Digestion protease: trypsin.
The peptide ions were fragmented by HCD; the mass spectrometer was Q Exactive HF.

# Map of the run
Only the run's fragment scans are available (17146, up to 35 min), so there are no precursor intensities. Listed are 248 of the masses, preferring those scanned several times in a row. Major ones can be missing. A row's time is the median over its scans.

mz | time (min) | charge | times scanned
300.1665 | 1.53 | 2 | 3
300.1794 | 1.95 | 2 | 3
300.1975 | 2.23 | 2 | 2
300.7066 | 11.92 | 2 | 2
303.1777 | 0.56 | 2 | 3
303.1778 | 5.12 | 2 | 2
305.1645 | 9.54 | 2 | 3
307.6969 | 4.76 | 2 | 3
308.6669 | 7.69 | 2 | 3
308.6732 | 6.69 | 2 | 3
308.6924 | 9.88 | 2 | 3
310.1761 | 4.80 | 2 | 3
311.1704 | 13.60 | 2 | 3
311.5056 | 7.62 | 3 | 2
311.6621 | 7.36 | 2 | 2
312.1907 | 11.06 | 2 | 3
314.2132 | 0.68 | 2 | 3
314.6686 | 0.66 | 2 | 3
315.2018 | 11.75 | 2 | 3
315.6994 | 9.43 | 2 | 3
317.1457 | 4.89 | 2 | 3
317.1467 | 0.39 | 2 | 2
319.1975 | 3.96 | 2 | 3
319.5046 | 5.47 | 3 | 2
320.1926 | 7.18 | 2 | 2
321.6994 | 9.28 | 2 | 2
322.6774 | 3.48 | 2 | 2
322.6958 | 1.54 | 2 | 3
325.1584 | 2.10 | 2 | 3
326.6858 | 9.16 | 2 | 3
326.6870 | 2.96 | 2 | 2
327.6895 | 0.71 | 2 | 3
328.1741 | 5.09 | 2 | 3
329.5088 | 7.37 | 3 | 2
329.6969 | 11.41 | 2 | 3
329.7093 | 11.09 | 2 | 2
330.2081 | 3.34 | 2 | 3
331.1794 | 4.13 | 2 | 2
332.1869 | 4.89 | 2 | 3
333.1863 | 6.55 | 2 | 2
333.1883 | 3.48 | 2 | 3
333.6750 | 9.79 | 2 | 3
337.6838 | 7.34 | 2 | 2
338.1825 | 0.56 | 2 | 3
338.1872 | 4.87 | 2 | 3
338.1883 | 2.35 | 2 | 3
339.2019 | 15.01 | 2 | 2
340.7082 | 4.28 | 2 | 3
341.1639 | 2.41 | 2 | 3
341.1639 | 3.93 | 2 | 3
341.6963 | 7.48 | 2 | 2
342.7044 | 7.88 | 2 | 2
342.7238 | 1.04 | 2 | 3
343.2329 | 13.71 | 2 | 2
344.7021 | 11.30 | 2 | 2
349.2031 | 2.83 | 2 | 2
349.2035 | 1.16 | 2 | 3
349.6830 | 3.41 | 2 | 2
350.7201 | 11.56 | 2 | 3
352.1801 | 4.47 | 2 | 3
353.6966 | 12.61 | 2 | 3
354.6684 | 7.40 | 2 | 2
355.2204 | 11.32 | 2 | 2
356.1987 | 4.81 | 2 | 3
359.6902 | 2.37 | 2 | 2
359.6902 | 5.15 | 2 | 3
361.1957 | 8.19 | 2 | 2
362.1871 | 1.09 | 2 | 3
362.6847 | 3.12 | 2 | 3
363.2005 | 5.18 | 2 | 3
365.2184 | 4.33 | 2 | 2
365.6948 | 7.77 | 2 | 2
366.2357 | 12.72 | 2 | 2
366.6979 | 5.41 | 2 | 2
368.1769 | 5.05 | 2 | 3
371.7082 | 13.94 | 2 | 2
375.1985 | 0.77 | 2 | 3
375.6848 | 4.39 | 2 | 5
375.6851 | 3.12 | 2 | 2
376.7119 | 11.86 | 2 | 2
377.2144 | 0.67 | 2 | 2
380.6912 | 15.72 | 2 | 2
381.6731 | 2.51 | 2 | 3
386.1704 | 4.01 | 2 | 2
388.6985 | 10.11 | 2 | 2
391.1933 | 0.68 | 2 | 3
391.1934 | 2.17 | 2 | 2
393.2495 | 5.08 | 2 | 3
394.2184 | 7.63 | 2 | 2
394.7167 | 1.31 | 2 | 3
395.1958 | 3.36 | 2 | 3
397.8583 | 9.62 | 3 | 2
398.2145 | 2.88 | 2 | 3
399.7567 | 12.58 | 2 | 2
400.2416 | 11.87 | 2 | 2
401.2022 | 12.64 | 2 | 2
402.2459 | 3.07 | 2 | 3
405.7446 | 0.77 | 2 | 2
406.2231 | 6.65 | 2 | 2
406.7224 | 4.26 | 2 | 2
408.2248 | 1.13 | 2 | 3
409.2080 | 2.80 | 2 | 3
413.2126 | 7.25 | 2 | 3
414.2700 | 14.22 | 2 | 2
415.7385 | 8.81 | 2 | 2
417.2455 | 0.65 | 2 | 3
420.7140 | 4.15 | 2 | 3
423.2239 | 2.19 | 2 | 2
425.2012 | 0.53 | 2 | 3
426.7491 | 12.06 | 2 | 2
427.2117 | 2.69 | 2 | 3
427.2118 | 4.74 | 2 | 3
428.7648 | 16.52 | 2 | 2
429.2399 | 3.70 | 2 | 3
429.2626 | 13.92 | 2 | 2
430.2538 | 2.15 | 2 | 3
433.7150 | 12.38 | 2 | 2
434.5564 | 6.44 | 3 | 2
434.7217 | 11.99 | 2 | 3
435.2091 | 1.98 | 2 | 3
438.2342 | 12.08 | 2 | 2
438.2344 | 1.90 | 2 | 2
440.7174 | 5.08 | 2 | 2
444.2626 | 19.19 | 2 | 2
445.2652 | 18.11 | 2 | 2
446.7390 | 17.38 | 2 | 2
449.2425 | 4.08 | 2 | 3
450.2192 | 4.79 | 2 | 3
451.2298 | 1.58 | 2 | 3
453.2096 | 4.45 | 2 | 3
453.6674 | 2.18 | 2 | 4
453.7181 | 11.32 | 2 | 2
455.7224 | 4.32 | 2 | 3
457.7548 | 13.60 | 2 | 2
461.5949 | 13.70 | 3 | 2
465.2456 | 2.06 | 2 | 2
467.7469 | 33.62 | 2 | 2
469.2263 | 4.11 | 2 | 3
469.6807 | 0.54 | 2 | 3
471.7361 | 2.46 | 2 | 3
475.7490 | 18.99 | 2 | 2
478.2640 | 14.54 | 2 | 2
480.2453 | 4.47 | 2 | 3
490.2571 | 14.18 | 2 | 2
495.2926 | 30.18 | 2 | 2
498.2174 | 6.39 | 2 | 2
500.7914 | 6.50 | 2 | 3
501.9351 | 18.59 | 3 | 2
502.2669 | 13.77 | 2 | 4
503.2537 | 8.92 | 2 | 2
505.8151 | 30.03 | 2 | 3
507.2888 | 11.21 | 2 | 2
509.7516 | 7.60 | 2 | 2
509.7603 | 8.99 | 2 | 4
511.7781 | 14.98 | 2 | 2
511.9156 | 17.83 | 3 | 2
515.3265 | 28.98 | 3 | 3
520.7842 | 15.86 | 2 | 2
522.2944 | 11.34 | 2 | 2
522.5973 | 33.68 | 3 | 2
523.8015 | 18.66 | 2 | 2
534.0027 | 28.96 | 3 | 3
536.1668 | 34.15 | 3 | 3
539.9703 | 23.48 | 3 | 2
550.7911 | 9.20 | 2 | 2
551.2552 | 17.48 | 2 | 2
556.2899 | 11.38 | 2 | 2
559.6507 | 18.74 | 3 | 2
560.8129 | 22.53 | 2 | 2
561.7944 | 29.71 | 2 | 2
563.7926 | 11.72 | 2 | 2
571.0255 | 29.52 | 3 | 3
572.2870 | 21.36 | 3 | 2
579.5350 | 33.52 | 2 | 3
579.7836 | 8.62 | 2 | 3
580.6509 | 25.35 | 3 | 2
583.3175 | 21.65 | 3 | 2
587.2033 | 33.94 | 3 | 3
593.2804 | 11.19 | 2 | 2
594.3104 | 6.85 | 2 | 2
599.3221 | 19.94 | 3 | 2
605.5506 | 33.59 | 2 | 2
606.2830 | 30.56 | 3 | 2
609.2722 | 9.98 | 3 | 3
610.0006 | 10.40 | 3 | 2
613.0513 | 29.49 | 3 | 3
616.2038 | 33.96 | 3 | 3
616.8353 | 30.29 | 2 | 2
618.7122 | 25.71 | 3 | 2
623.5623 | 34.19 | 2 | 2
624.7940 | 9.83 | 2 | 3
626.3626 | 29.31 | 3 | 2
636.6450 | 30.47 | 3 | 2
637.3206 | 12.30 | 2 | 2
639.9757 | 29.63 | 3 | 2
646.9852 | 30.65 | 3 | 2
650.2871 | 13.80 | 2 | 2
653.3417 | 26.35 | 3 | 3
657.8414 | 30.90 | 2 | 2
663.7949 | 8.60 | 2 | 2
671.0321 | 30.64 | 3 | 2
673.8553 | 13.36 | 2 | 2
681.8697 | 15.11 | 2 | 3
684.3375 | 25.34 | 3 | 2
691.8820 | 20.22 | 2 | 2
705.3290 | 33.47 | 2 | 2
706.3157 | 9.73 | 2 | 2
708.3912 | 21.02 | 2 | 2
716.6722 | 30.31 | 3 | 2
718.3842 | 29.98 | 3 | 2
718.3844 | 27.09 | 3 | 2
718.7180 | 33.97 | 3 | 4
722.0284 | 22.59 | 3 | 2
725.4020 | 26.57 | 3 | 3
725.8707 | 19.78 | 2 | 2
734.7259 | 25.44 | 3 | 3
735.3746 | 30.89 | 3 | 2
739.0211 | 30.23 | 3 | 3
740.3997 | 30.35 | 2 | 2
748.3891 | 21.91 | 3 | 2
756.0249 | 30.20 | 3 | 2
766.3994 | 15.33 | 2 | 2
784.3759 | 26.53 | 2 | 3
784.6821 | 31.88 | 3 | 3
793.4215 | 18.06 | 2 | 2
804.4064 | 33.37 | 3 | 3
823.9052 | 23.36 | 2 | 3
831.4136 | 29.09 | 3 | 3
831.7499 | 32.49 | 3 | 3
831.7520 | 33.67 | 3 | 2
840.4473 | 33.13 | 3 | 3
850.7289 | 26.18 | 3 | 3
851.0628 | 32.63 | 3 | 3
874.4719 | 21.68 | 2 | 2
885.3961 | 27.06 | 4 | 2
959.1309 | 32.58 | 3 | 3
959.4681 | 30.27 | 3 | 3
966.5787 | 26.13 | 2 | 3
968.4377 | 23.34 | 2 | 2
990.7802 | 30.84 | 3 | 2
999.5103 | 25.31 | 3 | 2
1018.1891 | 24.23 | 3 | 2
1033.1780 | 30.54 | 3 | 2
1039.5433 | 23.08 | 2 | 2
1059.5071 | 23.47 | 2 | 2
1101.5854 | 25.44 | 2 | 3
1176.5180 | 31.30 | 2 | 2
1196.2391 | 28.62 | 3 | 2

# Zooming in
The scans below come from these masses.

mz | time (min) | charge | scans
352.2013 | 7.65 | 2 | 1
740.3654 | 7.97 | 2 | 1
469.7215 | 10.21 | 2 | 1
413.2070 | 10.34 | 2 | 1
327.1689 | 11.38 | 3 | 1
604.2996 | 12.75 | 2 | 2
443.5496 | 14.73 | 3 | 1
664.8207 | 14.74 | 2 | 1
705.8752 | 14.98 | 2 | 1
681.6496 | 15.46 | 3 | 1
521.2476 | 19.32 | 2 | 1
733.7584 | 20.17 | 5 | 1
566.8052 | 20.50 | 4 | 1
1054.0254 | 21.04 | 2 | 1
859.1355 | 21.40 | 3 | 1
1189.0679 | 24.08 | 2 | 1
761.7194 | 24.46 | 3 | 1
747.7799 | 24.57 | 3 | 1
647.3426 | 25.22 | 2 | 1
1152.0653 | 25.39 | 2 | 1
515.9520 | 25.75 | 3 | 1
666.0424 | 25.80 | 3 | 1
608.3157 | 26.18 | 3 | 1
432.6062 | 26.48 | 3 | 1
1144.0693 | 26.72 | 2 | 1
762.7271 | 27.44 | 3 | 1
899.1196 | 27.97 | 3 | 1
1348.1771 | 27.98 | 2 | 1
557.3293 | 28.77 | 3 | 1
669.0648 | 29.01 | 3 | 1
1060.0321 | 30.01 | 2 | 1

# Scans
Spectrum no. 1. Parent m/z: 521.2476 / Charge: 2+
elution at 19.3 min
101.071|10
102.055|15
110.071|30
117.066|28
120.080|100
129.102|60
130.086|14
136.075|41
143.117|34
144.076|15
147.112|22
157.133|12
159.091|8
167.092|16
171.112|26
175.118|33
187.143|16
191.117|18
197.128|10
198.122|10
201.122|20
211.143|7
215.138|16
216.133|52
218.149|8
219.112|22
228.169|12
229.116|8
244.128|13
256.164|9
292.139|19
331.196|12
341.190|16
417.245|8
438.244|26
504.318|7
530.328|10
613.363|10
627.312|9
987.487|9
Fragment matches: 147.112 -> y1 +K | 218.149 -> y2 +A | 627.312 -> y5 +DFF | 129.102 -> y1-18 | 130.086 -> y1-17 | 201.122 -> y2-17 | 102.055 -> a1 | 120.080 -> imm. F
First choice: EDAVDFFAK
Assignment confidence: probable, 90%

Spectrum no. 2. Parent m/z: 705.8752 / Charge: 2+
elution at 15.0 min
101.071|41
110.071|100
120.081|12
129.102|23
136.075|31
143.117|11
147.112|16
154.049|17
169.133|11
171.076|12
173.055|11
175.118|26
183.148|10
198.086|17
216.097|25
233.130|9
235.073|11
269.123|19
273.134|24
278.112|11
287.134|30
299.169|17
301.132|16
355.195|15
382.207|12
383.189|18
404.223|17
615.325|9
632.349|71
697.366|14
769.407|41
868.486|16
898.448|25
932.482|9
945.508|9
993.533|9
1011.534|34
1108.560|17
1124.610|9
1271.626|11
Fragment matches: 175.118 -> y1 +R | 632.349 -> y5 | 769.407 -> y6 +H | 898.448 -> y7 +E | 1011.534 -> y8 +L | 1124.610 -> y9 +I | 216.097 -> b2 +QS | 287.134 -> b3 +A | 615.325 -> y5-17 | 198.086 -> b2-18 | 269.123 -> b3-18 | 382.207 -> b4-18 | 383.189 -> b4-17 | 101.071 -> a1 | 697.366 -> parent-17^2 | 110.071 -> imm. H | 120.081 -> imm. F
First choice: QSAILEHPVFNR
Assignment confidence: confident, 99%

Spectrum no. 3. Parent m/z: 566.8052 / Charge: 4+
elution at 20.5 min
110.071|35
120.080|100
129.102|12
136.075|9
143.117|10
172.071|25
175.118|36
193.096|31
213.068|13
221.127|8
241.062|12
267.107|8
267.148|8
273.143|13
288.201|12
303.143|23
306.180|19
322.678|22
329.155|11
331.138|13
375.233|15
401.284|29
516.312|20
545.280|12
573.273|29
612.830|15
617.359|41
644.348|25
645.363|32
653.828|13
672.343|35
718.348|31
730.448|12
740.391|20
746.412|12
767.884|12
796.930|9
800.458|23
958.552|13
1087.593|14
Fragment matches: 175.118 -> y1 +R | 288.201 -> y2 +I | 401.284 -> y3 +L | 516.312 -> y4 +D | 617.359 -> y5 +T | 730.448 -> y6 +I | 958.552 -> y8 +EV | 1087.593 -> y9 +E | 612.830 -> y10^2 +H | 740.391 -> y13^2 +GPT | 796.930 -> y14^2 +L | 329.155 -> b3 +GDR | 573.273 -> b5 +PF | 672.343 -> b6 +V | 653.828 -> b12^2 | 718.348 -> b13^2 +E | 767.884 -> b14^2 +V | 545.280 -> a5 | 644.348 -> a6 | 267.107 -> internal-HE | 110.071 -> imm. H | 120.080 -> imm. F
First choice: GDRPFVLGPTHEEVITDLIR
Assignment confidence: confident, 99%

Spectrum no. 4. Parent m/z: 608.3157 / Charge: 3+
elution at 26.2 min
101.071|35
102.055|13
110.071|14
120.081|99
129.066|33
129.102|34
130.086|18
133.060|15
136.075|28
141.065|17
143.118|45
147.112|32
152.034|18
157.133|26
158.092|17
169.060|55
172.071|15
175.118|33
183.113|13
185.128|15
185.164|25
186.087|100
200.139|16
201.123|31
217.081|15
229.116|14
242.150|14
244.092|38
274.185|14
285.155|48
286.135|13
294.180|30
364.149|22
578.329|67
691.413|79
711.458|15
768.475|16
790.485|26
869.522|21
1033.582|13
Fragment matches: 147.112 -> y1 +K | 294.180 -> y2 +F | 578.329 -> y5 +GNL | 691.413 -> y6 +I | 790.485 -> y7 +V | 186.087 -> b2 +GQ | 129.102 -> y1-18 | 130.086 -> y1-17 | 169.060 -> b2-17 | 158.092 -> a2 | 172.071 -> internal-GN | 201.123 -> internal-DL-28 | 217.081 -> internal-TD | 229.116 -> internal-DL | 242.150 -> internal-LQ | 244.092 -> internal-QD | 285.155 -> internal-IGN | 364.149 -> internal-FTD | 101.071 -> imm. Q | 120.081 -> imm. F
First choice: GQFTDLQDQVIGNLFK
Assignment confidence: probable, 90%

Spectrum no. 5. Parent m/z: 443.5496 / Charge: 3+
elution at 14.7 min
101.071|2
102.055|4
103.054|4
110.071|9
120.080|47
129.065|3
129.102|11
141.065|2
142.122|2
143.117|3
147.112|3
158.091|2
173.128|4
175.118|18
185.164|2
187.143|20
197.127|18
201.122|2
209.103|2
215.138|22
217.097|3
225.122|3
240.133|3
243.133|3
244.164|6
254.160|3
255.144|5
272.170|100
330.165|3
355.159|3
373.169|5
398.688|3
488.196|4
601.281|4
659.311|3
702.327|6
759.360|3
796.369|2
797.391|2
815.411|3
Fragment matches: 147.112 -> y1 +K | 244.164 -> y2 +P | 659.311 -> y5 +WDN | 796.369 -> y6 +H | 398.688 -> y6^2 | 129.102 -> y1-18 | 110.071 -> imm. H | 120.080 -> imm. F
First choice: FNSLAHWDNPK
Assignment confidence: probable, 90%

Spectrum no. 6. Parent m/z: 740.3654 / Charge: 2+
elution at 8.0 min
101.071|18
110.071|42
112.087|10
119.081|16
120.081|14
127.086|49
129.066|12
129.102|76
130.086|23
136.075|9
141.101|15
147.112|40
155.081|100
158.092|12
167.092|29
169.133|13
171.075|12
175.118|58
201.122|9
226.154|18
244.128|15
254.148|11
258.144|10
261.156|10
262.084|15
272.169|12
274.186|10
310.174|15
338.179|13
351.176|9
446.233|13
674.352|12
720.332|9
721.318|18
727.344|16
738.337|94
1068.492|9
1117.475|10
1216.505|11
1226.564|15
Fragment matches: 147.112 -> y1 +K | 261.156 -> y2 +N | 446.233 -> y4 +AN | 727.344 -> y6 +SH[Carbamidomethyl] | 155.081 -> b2 +GP | 254.148 -> b3 +V | 129.102 -> y1-18 | 130.086 -> y1-17 | 244.128 -> y2-17 | 127.086 -> a2 | 226.154 -> a3 | 258.144 -> internal-VTG | 110.071 -> imm. H
First choice: GPVTGNNISH[Carbamidomethyl]ANNK
Assignment confidence: possible, 40%

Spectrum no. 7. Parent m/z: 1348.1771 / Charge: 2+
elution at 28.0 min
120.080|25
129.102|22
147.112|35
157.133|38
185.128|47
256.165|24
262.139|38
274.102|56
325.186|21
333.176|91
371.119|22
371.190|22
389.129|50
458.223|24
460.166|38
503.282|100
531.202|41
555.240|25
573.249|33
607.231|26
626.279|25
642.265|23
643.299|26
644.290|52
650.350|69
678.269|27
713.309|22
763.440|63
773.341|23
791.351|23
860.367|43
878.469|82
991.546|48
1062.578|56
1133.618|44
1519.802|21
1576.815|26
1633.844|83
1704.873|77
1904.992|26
Fragment matches: 147.112 -> y1 +K | 262.139 -> y2 +D | 333.176 -> y3 +A | 503.282 -> y5 +GI | 650.350 -> y6 +F | 763.440 -> y7 +L | 878.469 -> y8 +D | 991.546 -> y9 +I | 1062.578 -> y10 +A | 1133.618 -> y11 +A | 1519.802 -> y15 | 1576.815 -> y16 +G | 1633.844 -> y17 +G | 1704.873 -> y18 +A | 1904.992 -> y20 +SI | 185.128 -> b2 +AI | 256.165 -> b3 +A | 371.190 -> b4 +D | 458.223 -> b5 +S | 573.249 -> b6 +D | 644.290 -> b7 +A | 791.351 -> b8 +F | 129.102 -> y1-18 | 555.240 -> b6-18 | 626.279 -> b7-18 | 773.341 -> b8-18 | 860.367 -> b9-18 | 157.133 -> a2 | 274.102 -> internal-ADS | 389.129 -> internal-ADSD | 120.080 -> imm. F
First choice: AIADSDAFSIAGGGDTLAAIDLFGIADK
Assignment confidence: confident, 99%

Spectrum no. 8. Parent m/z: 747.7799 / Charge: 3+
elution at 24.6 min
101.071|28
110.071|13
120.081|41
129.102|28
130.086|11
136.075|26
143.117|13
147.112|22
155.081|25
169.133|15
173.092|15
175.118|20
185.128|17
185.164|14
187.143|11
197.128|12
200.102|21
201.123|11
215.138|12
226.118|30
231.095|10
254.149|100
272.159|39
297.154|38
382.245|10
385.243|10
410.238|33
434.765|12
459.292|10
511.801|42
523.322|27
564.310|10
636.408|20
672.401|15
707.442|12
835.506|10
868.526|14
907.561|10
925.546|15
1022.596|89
Fragment matches: 147.112 -> y1 +K | 459.292 -> y5 | 672.401 -> y7 +NV | 868.526 -> y9 +PV | 434.765 -> y9^2 | 925.546 -> y10 +G | 1022.596 -> y11 +P | 511.801 -> y11^2 | 173.092 -> b2 +AT | 272.159 -> b3 +V | 385.243 -> b4 +I | 907.561 -> b9 | 129.102 -> y1-18 | 130.086 -> y1-17 | 201.123 -> y2-17 | 155.081 -> b2-18 | 254.149 -> b3-18 | 169.133 -> internal-PV-28 | 185.128 -> internal-AL | 197.128 -> internal-PV | 200.102 -> internal-QA | 226.118 -> internal-PQ | 297.154 -> internal-PQA | 410.238 -> internal-IPQA | 523.322 -> internal-PQALL | 564.310 -> internal-PGPVNV | 636.408 -> internal-PQALLL | 101.071 -> imm. Q
First choice: ATVIPQALLLAQPGPVNVAGLAK
Assignment confidence: probable, 90%

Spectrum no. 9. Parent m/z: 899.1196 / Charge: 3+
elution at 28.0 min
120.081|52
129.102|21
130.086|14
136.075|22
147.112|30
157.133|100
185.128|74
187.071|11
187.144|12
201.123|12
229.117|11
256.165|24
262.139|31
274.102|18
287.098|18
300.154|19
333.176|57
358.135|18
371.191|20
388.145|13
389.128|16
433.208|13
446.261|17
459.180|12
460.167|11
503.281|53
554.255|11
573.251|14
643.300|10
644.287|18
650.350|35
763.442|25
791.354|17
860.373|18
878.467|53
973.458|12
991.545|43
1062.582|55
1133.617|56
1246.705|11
The same neutral mass as scan 7, in a different charge state and at about the same time. Shared peaks include that scan's y2, y3, y5, y6, y8, y9, y10 and y11.
Fragment matches: 147.112 -> y1 +K | 262.139 -> y2 +D | 333.176 -> y3 +A | 446.261 -> y4 +I | 503.281 -> y5 +G | 650.350 -> y6 +F | 878.467 -> y8 +DL | 991.545 -> y9 +I | 1062.582 -> y10 +A | 1133.617 -> y11 +A | 1246.705 -> y12 +L | 185.128 -> b2 +AI | 256.165 -> b3 +A | 371.191 -> b4 +D | 573.251 -> b6 +SD | 644.287 -> b7 +A | 791.354 -> b8 +F | 129.102 -> y1-18 | 130.086 -> y1-17 | 860.373 -> b9-18 | 973.458 -> b10-18 | 157.133 -> a2 | 187.071 -> internal-AD | 201.123 -> internal-SI | 229.117 -> internal-ID | 274.102 -> internal-ADS | 287.098 -> internal-GGGD | 300.154 -> internal-IAD | 389.128 -> internal-ADSD | 433.208 -> internal-DLFG | 120.081 -> imm. F
First choice: AIADSDAFSIAGGGDTLAAIDLFGIADK
Assignment confidence: confident, 99%

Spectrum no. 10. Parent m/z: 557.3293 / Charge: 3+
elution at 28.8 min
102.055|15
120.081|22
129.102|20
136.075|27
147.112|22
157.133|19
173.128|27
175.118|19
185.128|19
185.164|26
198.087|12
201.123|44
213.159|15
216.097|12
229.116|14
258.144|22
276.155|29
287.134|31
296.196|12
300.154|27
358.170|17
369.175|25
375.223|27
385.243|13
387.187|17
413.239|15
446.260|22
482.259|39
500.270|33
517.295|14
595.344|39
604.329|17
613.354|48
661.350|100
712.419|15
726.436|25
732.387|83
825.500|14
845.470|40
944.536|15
Fragment matches: 147.112 -> y1 +K | 276.155 -> y2 +E | 375.223 -> y3 +V | 446.260 -> y4 +A | 517.295 -> y5 +A | 604.329 -> y6 +S | 661.350 -> y7 +G | 732.387 -> y8 +A | 845.470 -> y9 +L | 944.536 -> y10 +V | 201.123 -> b2 +IS | 385.243 -> b4 +LA | 500.270 -> b5 +D | 613.354 -> b6 +L | 726.436 -> b7 +I | 825.500 -> b8 +V | 129.102 -> y1-18 | 258.144 -> y2-18 | 296.196 -> b3-18 | 482.259 -> b5-18 | 595.344 -> b6-18 | 173.128 -> a2 | 157.133 -> internal-LA-28 | 185.128 -> internal-LA | 185.164 -> internal-IV-28 | 198.087 -> internal-AGS-18 | 213.159 -> internal-IV | 216.097 -> internal-AGS | 229.116 -> internal-DL | 287.134 -> internal-AGSA | 300.154 -> internal-LAD | 387.187 -> internal-SLAD | 413.239 -> internal-LADL | 102.055 -> imm. E
First choice: ISLADLIVLAGSAAVEK
Assignment confidence: confident, 99%

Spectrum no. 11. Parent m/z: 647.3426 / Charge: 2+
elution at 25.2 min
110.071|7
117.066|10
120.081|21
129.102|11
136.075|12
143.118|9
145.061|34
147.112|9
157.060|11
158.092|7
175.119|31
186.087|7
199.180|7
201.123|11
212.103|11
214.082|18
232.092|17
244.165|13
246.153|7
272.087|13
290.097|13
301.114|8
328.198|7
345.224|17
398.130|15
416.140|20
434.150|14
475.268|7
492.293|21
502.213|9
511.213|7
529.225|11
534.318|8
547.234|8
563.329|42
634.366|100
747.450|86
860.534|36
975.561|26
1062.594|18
Fragment matches: 175.119 -> y1 +R | 345.224 -> y3 +GI | 492.293 -> y4 +F | 563.329 -> y5 +A | 634.366 -> y6 +A | 747.450 -> y7 +L | 860.534 -> y8 +L | 975.561 -> y9 +D | 1062.594 -> y10 +S | 145.061 -> b2 +SG | 232.092 -> b3 +S | 434.150 -> b5 +SD | 547.234 -> b6 +L | 158.092 -> y1-17 | 328.198 -> y3-17 | 475.268 -> y4-17 | 214.082 -> b3-18 | 301.114 -> b4-18 | 416.140 -> b5-18 | 529.225 -> b6-18 | 117.066 -> a2 | 272.087 -> internal-SSD-18 | 290.097 -> internal-SSD | 120.081 -> imm. F
First choice: SGSSDLLAAFGIR
Assignment confidence: confident, 99%

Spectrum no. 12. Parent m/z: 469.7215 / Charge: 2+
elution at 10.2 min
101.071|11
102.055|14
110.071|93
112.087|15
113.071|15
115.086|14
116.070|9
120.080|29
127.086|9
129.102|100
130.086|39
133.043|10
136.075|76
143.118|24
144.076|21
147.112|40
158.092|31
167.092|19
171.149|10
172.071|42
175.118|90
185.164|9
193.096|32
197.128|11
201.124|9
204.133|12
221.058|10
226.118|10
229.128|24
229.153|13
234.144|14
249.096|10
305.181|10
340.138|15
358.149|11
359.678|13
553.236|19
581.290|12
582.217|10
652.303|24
Fragment matches: 147.112 -> y1 +K | 234.144 -> y2 +S | 305.181 -> y3 +A | 581.290 -> y5 +FE | 359.678 -> y6^2 +H | 358.149 -> b3 +GYH | 129.102 -> y1-18 | 130.086 -> y1-17 | 340.138 -> b3-18 | 193.096 -> a2 | 102.055 -> imm. E | 110.071 -> imm. H | 120.080 -> imm. F | 136.075 -> imm. Y
First choice: GYHFEASK
Assignment confidence: confident, 99%

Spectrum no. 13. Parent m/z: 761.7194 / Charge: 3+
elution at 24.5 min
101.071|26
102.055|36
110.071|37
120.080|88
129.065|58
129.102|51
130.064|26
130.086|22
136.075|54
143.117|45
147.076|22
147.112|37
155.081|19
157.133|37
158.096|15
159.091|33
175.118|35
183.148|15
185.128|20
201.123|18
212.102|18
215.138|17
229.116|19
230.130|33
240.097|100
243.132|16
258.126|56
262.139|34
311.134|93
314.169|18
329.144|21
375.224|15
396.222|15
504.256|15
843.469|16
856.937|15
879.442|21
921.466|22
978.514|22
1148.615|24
Fragment matches: 147.112 -> y1 +K | 262.139 -> y2 +D | 375.224 -> y3 +I | 879.442 -> y7 | 978.514 -> y8 +V | 1148.615 -> y10 +GI | 856.937 -> y15^2 | 921.466 -> y16^2 +E | 329.144 -> b3 +EQA | 129.102 -> y1-18 | 130.086 -> y1-17 | 240.097 -> b2-18 | 311.134 -> b3-18 | 102.055 -> a1 | 157.133 -> internal-AI-28 | 185.128 -> internal-AI | 201.123 -> internal-VE-28 | 215.138 -> internal-IE-28 | 229.116 -> internal-VE | 243.132 -> internal-IE | 314.169 -> internal-AIE | 101.071 -> imm. Q | 110.071 -> imm. H | 120.080 -> imm. F
First choice: EQAIEAVEQHGIVFIDEIDK
Assignment confidence: probable, 90%

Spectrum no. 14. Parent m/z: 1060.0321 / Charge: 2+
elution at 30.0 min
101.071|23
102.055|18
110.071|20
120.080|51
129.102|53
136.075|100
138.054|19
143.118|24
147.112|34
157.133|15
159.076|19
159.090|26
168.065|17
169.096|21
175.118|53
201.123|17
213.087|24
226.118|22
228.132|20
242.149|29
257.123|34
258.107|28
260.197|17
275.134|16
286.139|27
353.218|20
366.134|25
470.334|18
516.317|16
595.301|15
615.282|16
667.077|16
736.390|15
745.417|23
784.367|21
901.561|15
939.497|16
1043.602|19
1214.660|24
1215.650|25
Fragment matches: no assignments
First choice: no reliable match

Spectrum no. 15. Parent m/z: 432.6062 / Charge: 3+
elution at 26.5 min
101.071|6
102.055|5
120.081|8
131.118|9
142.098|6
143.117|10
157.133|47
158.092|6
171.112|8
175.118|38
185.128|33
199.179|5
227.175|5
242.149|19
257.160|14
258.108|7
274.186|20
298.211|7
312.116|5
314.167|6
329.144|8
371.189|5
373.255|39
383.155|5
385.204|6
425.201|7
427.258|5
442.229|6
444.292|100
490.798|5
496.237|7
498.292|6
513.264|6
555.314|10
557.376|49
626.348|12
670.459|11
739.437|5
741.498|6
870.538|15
Fragment matches: 175.118 -> y1 +R | 274.186 -> y2 +V | 373.255 -> y3 +V | 444.292 -> y4 +A | 557.376 -> y5 +L | 670.459 -> y6 +L | 741.498 -> y7 +A | 870.538 -> y8 +E | 185.128 -> b2 +AL | 298.211 -> b3 +L | 555.314 -> b5 +QE | 626.348 -> b6 +A | 739.437 -> b7 +L | 158.092 -> y1-17 | 257.160 -> y2-17 | 490.798 -> y9-18^2 | 157.133 -> a2 | 143.117 -> internal-AV-28 | 171.112 -> internal-AV | 199.179 -> internal-LL-28 | 227.175 -> internal-LL | 242.149 -> internal-LQ | 258.108 -> internal-QE | 314.167 -> internal-EAL | 329.144 -> internal-QEA | 371.189 -> internal-LQE | 442.229 -> internal-LQEA | 101.071 -> imm. Q | 102.055 -> imm. E
First choice: ALLQEALLAVVR
Assignment confidence: confident, 99%

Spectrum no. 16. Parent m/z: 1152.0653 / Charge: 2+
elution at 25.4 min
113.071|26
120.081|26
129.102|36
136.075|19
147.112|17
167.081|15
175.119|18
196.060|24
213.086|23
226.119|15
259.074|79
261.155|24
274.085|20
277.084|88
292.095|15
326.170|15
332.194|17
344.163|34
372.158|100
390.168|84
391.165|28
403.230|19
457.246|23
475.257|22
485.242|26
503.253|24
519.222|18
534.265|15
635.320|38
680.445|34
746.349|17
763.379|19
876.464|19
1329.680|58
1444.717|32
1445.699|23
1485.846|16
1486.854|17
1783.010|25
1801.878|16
Fragment matches: 147.112 -> y1 +K | 261.155 -> y2 +N | 332.194 -> y3 +A | 403.230 -> y4 +A | 534.265 -> y5 +M | 635.320 -> y6 +T | 763.379 -> y7 +Q | 876.464 -> y8 +L | 1329.680 -> y12 | 1444.717 -> y13 +D | 277.084 -> b2 +EM[Oxidation] | 390.168 -> b3 +L | 503.253 -> b4 +I | 746.349 -> b7 +ADG | 129.102 -> y1-18 | 213.086 -> b2-64 | 259.074 -> b2-18 | 326.170 -> b3-64 | 372.158 -> b3-18 | 485.242 -> b4-18 | 475.257 -> a4
First choice: EM[Oxidation]LIADGIDPNELLQTMAANK
Assignment confidence: confident, 99%

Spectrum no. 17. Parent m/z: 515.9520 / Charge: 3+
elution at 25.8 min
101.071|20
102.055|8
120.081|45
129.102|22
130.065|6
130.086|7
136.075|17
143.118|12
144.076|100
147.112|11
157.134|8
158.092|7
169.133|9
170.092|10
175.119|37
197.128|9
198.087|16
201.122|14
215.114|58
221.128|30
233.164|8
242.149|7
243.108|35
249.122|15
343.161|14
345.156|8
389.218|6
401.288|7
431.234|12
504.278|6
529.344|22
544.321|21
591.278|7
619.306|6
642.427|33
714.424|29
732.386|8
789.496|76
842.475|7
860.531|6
Fragment matches: 175.119 -> y1 +R | 431.234 -> y3 +QQ | 544.321 -> y4 +L | 714.424 -> y6 +GL | 842.475 -> y7 +Q | 249.122 -> b2 +TF | 591.278 -> b5 +IND | 158.092 -> y1-17 | 221.128 -> a2 | 343.161 -> internal-IND | 101.071 -> imm. Q | 120.081 -> imm. F
First choice: TFINDLQGLLQQR
Assignment confidence: confident, 99%

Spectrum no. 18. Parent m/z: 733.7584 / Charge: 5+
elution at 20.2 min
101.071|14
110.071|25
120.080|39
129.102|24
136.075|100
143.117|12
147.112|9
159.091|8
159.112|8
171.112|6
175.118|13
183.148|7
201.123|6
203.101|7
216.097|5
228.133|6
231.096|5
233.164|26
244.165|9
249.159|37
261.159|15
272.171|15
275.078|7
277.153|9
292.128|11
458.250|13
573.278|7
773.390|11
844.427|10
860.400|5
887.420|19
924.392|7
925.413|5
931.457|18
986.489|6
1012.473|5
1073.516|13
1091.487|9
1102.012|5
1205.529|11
Fragment matches: 147.112 -> y1 +K | 887.420 -> y8 | 986.489 -> y9 +V | 1073.516 -> y10 +S | 277.153 -> b2 +IY | 129.102 -> y1-18 | 249.159 -> a2 | 101.071 -> imm. Q | 110.071 -> imm. H | 136.075 -> imm. Y | 159.091 -> imm. W
First choice: IYQYLTEHGLSYHPLWEQGYLSVGDTHTTQK
Assignment confidence: possible, 60%

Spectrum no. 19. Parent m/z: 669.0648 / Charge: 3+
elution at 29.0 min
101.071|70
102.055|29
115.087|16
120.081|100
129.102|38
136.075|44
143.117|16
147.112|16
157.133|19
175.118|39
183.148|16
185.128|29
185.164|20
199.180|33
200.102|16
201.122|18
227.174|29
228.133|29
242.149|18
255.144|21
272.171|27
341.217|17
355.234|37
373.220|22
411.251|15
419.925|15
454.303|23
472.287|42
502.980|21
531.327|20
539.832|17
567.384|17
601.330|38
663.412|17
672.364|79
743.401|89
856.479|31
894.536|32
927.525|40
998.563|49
Fragment matches: 175.118 -> y1 +R | 272.171 -> y2 +P | 373.220 -> y3 +T | 472.287 -> y4 +V | 601.330 -> y5 +E | 672.364 -> y6 +A | 743.401 -> y7 +A | 856.479 -> y8 +L | 927.525 -> y9 +A | 998.563 -> y10 +A | 227.174 -> b2 +LL | 355.234 -> b3 +Q | 454.303 -> b4 +V | 567.384 -> b5 +L | 894.536 -> b8 +AQQ | 255.144 -> y2-17 | 228.133 -> y4-17^2 | 199.180 -> a2 | 157.133 -> internal-LA-28 | 185.128 -> internal-LA | 200.102 -> internal-AQ | 201.122 -> internal-VT | 242.149 -> internal-LQ | 341.217 -> internal-LQV | 101.071 -> imm. Q | 102.055 -> imm. E
First choice: LLQVLAQQIAALAAEVTPR
Assignment confidence: confident, 99%

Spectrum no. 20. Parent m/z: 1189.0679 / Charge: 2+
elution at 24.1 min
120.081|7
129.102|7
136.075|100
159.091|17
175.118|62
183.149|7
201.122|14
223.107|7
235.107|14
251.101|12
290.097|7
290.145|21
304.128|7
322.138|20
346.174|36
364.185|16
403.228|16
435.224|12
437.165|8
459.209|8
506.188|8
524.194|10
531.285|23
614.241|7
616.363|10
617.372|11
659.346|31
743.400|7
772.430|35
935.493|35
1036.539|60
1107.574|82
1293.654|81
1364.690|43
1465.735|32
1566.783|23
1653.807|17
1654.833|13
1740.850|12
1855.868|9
Fragment matches: 175.118 -> y1 +R | 290.145 -> y2 +D | 403.228 -> y3 +I | 531.285 -> y4 +Q | 659.346 -> y5 +Q | 772.430 -> y6 +L | 935.493 -> y7 +Y | 1036.539 -> y8 +T | 1107.574 -> y9 +A | 1293.654 -> y10 +W | 1364.690 -> y11 +A | 1465.735 -> y12 +T | 1566.783 -> y13 +T | 1653.807 -> y14 +S | 1740.850 -> y15 +S | 1855.868 -> y16 +D | 201.122 -> b2 +LS | 364.185 -> b3 +Y | 435.224 -> b4 +A | 346.174 -> b3-18 | 223.107 -> internal-SY-28 | 235.107 -> internal-YA | 251.101 -> internal-SY | 290.097 -> internal-SDS | 304.128 -> internal-SYA-18 | 322.138 -> internal-SYA | 437.165 -> internal-YASD | 136.075 -> imm. Y | 159.091 -> imm. W
First choice: LSYASDSSTTAWATYLQQIDR
Assignment confidence: confident, 99%

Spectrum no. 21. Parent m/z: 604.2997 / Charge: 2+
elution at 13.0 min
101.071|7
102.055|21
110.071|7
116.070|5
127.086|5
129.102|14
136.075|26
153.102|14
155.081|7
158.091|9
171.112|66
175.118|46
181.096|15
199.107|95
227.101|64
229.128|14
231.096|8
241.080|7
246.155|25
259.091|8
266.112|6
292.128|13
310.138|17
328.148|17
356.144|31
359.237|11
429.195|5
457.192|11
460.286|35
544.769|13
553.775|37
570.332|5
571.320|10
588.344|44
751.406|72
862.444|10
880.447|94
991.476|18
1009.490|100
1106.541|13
Fragment matches: 175.118 -> y1 +R | 246.155 -> y2 +A | 359.237 -> y3 +I | 460.286 -> y4 +T | 588.344 -> y5 +Q | 751.406 -> y6 +Y | 880.447 -> y7 +E | 1009.490 -> y8 +E | 1106.541 -> y9 +P | 553.775 -> y9^2 | 199.107 -> b2 +TP | 328.148 -> b3 +E | 457.192 -> b4 +E | 158.091 -> y1-17 | 229.128 -> y2-17 | 570.332 -> y5-18 | 571.320 -> y5-17 | 862.444 -> y7-18 | 991.476 -> y8-18 | 544.769 -> y9-18^2 | 181.096 -> b2-18 | 310.138 -> b3-18 | 171.112 -> a2 | 429.195 -> a4 | 227.101 -> internal-PE | 231.096 -> internal-EE-28 | 241.080 -> internal-EE-18 | 259.091 -> internal-EE | 292.128 -> internal-YQ | 356.144 -> internal-PEE | 101.071 -> imm. Q | 102.055 -> imm. E | 136.075 -> imm. Y
First choice: TPEEYQTIAR
Assignment confidence: confident, 99%

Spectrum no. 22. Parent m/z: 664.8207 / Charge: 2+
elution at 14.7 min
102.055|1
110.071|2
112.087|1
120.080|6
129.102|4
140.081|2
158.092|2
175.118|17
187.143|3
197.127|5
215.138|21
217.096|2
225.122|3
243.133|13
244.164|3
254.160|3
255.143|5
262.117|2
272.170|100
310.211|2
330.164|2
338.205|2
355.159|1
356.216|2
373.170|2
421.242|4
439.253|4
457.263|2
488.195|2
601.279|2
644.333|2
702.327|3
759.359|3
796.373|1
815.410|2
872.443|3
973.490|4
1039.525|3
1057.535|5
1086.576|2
Fragment matches: 244.164 -> y2 +PK | 330.164 -> y5^2 +WDN | 796.373 -> y6 +H | 262.117 -> b2 +FN | 129.102 -> y1-18 | 110.071 -> imm. H | 120.080 -> imm. F
First choice: FNSLAHWDNPK
Assignment confidence: probable, 90%
Another precursor seems to contribute: ELLTLDEKDPR (2+, m/z 664.85): 175.118 -> y1 | 243.133 -> b2 | 272.170 -> y2 | 356.216 -> b3 | 457.263 -> b4 | 644.333 -> y5 | 759.359 -> y6 | 872.443 -> y7 | 973.490 -> y8 | 1057.535 -> b9 | 1086.576 -> y9

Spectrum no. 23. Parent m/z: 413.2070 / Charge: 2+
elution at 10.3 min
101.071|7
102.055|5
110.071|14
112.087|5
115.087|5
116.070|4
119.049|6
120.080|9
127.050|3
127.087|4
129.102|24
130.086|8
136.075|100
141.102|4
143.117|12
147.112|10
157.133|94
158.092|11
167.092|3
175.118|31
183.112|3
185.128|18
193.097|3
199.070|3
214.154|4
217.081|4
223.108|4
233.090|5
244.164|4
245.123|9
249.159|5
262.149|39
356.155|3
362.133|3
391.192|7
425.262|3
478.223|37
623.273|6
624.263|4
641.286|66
Fragment matches: 175.118 -> y1 +R | 262.149 -> y2 +S | 391.192 -> y3 +E | 478.223 -> y4 +S | 641.286 -> y5 +Y | 185.128 -> b2 +AL | 158.092 -> y1-17 | 245.123 -> y2-17 | 623.273 -> y5-18 | 624.263 -> y5-17 | 157.133 -> a2 | 199.070 -> internal-SE-18 | 217.081 -> internal-SE | 102.055 -> imm. E | 112.087 -> imm. R-17 | 136.075 -> imm. Y
First choice: ALYSESR
Assignment confidence: confident, 99%

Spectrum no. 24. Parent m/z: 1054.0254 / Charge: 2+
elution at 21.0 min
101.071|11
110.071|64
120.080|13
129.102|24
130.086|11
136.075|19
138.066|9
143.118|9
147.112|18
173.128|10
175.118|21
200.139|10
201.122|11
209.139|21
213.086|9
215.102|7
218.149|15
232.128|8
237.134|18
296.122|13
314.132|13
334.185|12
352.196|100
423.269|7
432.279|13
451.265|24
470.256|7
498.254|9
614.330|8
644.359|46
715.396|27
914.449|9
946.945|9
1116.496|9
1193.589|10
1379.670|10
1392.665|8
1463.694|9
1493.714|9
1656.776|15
Fragment matches: 147.112 -> y1 +K | 218.149 -> y2 +A | 432.279 -> y4 +TL | 644.359 -> y6 +PD | 715.396 -> y7 +A | 1193.589 -> y11 | 1379.670 -> y12 +W | 1493.714 -> y13 +N | 1656.776 -> y14 +Y | 946.945 -> y16^2 +HV | 352.196 -> b3 +TLH | 451.265 -> b4 +V | 614.330 -> b5 +Y | 914.449 -> b7 +NW | 1116.496 -> b9 +SD | 1392.665 -> b11 +YI | 1463.694 -> b12 +A | 129.102 -> y1-18 | 130.086 -> y1-17 | 200.139 -> y2-18 | 201.122 -> y2-17 | 334.185 -> b3-18 | 423.269 -> a4 | 209.139 -> internal-HV-28 | 213.086 -> internal-PD | 237.134 -> internal-HV | 296.122 -> internal-PDT-18 | 314.132 -> internal-PDT | 498.254 -> internal-PDTLA | 110.071 -> imm. H | 136.075 -> imm. Y
First choice: TLHVYNWSDYIAPDTLAK
Assignment confidence: confident, 99%

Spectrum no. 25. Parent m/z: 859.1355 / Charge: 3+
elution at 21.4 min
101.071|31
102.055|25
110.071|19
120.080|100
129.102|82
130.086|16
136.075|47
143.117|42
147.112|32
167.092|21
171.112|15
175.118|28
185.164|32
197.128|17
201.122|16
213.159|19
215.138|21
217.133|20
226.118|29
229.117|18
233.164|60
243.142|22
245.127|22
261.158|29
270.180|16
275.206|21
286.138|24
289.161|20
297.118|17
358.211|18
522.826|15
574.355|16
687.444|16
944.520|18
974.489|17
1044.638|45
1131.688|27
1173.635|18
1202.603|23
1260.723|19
Fragment matches: 147.112 -> y1 +K | 275.206 -> y2 +K | 574.355 -> y5 +LAD | 687.444 -> y6 +L | 1044.638 -> y9 +PFI | 522.826 -> y9^2 | 1131.688 -> y10 +S | 1260.723 -> y11 +E | 261.158 -> b2 +FI | 974.489 -> b9 | 1202.603 -> b11 +VE | 129.102 -> y1-18 | 130.086 -> y1-17 | 233.164 -> a2 | 358.211 -> internal-PFI | 102.055 -> imm. E | 120.080 -> imm. F
First choice: FINKPETGSVELESPFILLADKK
Assignment confidence: probable, 90%

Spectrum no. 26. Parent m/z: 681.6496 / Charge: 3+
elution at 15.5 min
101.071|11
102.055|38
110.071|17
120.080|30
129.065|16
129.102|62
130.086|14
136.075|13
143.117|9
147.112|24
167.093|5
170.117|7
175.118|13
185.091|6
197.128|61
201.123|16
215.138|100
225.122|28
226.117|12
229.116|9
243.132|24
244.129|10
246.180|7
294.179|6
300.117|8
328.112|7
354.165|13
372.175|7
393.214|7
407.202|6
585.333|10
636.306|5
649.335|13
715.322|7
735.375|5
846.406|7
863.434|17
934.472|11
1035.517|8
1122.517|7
Fragment matches: 147.112 -> y1 +K | 246.180 -> y2 +V | 393.214 -> y3 +M[Oxidation] | 649.335 -> y6 +GAQ | 715.322 -> y12^2 | 243.132 -> b2 +EI | 372.175 -> b3 +E | 129.102 -> y1-18 | 130.086 -> y1-17 | 585.333 -> y6-64 | 846.406 -> y8-64 | 1122.517 -> y10-64 | 225.122 -> b2-18 | 354.165 -> b3-18 | 102.055 -> a1 | 215.138 -> a2 | 129.065 -> internal-GA | 244.129 -> internal-DK | 101.071 -> imm. Q | 120.080 -> imm. F
First choice: EIELEDKFENM[Oxidation]GAQM[Oxidation]VK
Assignment confidence: probable, 90%

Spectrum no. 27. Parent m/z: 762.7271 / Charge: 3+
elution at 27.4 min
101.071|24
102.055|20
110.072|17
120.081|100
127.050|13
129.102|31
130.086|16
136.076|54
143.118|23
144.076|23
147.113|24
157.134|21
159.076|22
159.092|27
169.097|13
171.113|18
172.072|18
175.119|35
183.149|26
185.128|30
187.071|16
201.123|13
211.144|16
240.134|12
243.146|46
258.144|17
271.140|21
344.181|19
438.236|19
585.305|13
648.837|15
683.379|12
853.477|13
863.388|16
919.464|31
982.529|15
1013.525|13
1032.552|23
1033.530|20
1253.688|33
Fragment matches: 147.113 -> y1 +K | 438.236 -> y3 +YQ | 585.305 -> y4 +F | 863.388 -> y6 +DY | 185.128 -> b2 +LA | 683.379 -> b7 | 853.477 -> b9 +VA | 1253.688 -> b13 | 129.102 -> y1-18 | 130.086 -> y1-17 | 258.144 -> y2-17 | 157.134 -> a2 | 101.071 -> imm. Q | 102.055 -> imm. E | 120.081 -> imm. F | 136.076 -> imm. Y
First choice: LAAAEQVVALGETGLDYFYQK
Assignment confidence: probable, 90%

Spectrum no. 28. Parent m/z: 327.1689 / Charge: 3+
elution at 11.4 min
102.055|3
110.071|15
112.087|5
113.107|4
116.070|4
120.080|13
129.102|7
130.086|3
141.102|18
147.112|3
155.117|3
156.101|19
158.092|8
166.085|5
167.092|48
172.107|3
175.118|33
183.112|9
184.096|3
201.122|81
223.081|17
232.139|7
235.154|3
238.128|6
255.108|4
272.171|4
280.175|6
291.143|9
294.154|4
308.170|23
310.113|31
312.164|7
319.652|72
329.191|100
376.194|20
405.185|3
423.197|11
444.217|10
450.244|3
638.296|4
Fragment matches: 175.118 -> y1 +R | 232.139 -> y2 +G | 329.191 -> y3 +P | 444.217 -> y4 +D | 638.296 -> y5 +H[Carbamidomethyl] | 319.652 -> y5^2 | 376.194 -> y6^2 +I | 158.092 -> y1-17 | 312.164 -> y3-17 | 201.122 -> a2 | 280.175 -> internal-IH[Carbamidomethyl]-28 | 308.170 -> internal-IH[Carbamidomethyl] | 310.113 -> internal-H[Carbamidomethyl]D | 423.197 -> internal-IH[Carbamidomethyl]D | 110.071 -> imm. H | 112.087 -> imm. R-17
First choice: DIIH[Carbamidomethyl]DPGR
Assignment confidence: likely, 75%

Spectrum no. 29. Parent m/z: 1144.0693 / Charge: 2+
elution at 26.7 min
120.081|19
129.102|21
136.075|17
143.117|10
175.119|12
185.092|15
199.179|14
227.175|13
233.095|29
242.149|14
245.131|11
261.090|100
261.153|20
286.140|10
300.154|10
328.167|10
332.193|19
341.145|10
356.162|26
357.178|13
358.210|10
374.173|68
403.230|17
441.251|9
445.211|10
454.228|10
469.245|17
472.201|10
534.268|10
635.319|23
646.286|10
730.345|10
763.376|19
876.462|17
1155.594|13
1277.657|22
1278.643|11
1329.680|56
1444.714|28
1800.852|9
Compared with scan 16, the neutral mass is about 15.99 Da lighter. The peaks in common include scan 16's y3, y4, y5, y6, y7, y8, y12 and y13. Shifted by that mass: scan 16's b2 to 261.090, b3 to 374.173, b7 to 730.345.
Fragment matches: 261.153 -> y2 +NK | 332.193 -> y3 +A | 403.230 -> y4 +A | 534.268 -> y5 +M | 635.319 -> y6 +T | 763.376 -> y7 +Q | 876.462 -> y8 +L | 1329.680 -> y12 | 1444.714 -> y13 +D | 1800.852 -> y17 | 261.090 -> b2 +EM | 374.173 -> b3 +L | 730.345 -> b7 | 129.102 -> y1-18 | 356.162 -> b3-18 | 469.245 -> b4-18 | 233.095 -> a2 | 199.179 -> internal-LI-28 | 227.175 -> internal-LI | 242.149 -> internal-LQ | 245.131 -> internal-ML | 286.140 -> internal-DGI | 300.154 -> internal-IAD | 341.145 -> internal-PNE | 357.178 -> internal-NEL | 454.228 -> internal-PNEL
First choice: EMLIADGIDPNELLQTMAANK
Assignment confidence: confident, 99%

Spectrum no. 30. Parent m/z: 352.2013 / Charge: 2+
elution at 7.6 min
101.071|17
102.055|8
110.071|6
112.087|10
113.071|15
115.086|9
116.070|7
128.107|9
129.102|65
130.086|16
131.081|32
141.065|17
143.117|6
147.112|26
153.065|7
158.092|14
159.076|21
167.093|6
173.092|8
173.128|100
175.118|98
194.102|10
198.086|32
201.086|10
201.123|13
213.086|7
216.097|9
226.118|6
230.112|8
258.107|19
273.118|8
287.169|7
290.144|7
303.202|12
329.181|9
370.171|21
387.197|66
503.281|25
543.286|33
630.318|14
Fragment matches: 147.112 -> y1 +K | 303.202 -> y3 +GV | 503.281 -> y5 +AE | 201.123 -> b2 +TV | 129.102 -> y1-18 | 130.086 -> y1-17 | 173.128 -> a2 | 258.107 -> internal-AEG | 102.055 -> imm. E
First choice: TVAEGVK
Assignment confidence: unlikely, 30%

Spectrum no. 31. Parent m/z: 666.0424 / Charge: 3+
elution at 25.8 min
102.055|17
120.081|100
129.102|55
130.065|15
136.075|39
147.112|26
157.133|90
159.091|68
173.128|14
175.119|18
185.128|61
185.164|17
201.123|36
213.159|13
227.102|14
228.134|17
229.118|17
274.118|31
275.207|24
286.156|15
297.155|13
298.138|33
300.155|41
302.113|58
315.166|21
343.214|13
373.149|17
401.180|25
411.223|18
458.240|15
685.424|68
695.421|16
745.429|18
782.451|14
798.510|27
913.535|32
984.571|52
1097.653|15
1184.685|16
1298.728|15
Fragment matches: 147.112 -> y1 +K | 275.207 -> y2 +K | 685.424 -> y6 | 343.214 -> y6^2 | 798.510 -> y7 +L | 913.535 -> y8 +D | 984.571 -> y9 +A | 1097.653 -> y10 +L | 1184.685 -> y11 +S | 1298.728 -> y12 +N | 185.128 -> b2 +LA | 300.155 -> b3 +D | 129.102 -> y1-18 | 157.133 -> a2 | 173.128 -> internal-SL-28 | 185.164 -> internal-VI-28 | 201.123 -> internal-SL | 213.159 -> internal-VI | 227.102 -> internal-PE | 228.134 -> internal-IN | 229.118 -> internal-DL | 274.118 -> internal-DW-28 | 286.156 -> internal-WV | 297.155 -> internal-INS-18 | 298.138 -> internal-PEA | 302.113 -> internal-DW | 315.166 -> internal-INS | 373.149 -> internal-ADW | 401.180 -> internal-DWV | 411.223 -> internal-LPEA | 102.055 -> imm. E | 159.091 -> imm. W
First choice: LADWVINSLADLPEAIKK
Assignment confidence: possible, 50%
Not ruled out: LADWVLNSLADLPEAIKK [possible, 50%]

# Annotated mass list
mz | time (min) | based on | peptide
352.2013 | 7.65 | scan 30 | TVAEGVK (only a guess)
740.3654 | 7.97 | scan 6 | GPVTGNNISH[Carbamidomethyl]ANNK (only a guess)
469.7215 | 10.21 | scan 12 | GYHFEASK
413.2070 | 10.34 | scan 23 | ALYSESR
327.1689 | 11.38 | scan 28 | DIIH[Carbamidomethyl]DPGR (uncertain)
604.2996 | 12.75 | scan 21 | TPEEYQTIAR
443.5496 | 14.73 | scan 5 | FNSLAHWDNPK
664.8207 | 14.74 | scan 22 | FNSLAHWDNPK
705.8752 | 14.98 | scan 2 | QSAILEHPVFNR
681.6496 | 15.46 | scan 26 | EIELEDKFENM[Oxidation]GAQM[Oxidation]VK
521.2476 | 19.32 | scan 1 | EDAVDFFAK
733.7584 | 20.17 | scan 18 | IYQYLTEHGLSYHPLWEQGYLSVGDTHTTQK (uncertain)
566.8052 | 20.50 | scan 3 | GDRPFVLGPTHEEVITDLIR
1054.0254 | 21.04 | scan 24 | TLHVYNWSDYIAPDTLAK
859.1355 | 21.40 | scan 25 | FINKPETGSVELESPFILLADKK
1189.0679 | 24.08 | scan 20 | LSYASDSSTTAWATYLQQIDR
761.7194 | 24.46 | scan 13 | EQAIEAVEQHGIVFIDEIDK
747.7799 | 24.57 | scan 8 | ATVIPQALLLAQPGPVNVAGLAK
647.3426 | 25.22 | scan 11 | SGSSDLLAAFGIR
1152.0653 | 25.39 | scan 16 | EM[Oxidation]LIADGIDPNELLQTMAANK
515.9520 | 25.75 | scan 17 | TFINDLQGLLQQR
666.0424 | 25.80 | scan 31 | LADWVINSLADLPEAIKK (I or L uncertain)
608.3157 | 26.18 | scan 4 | GQFTDLQDQVIGNLFK
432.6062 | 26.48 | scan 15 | ALLQEALLAVVR
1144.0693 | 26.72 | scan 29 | EMLIADGIDPNELLQTMAANK
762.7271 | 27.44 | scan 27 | LAAAEQVVALGETGLDYFYQK
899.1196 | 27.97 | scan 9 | AIADSDAFSIAGGGDTLAAIDLFGIADK
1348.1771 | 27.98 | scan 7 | AIADSDAFSIAGGGDTLAAIDLFGIADK
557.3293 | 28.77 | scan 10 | ISLADLIVLAGSAAVEK
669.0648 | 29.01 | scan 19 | LLQVLAQQIAALAAEVTPR
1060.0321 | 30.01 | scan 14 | unknown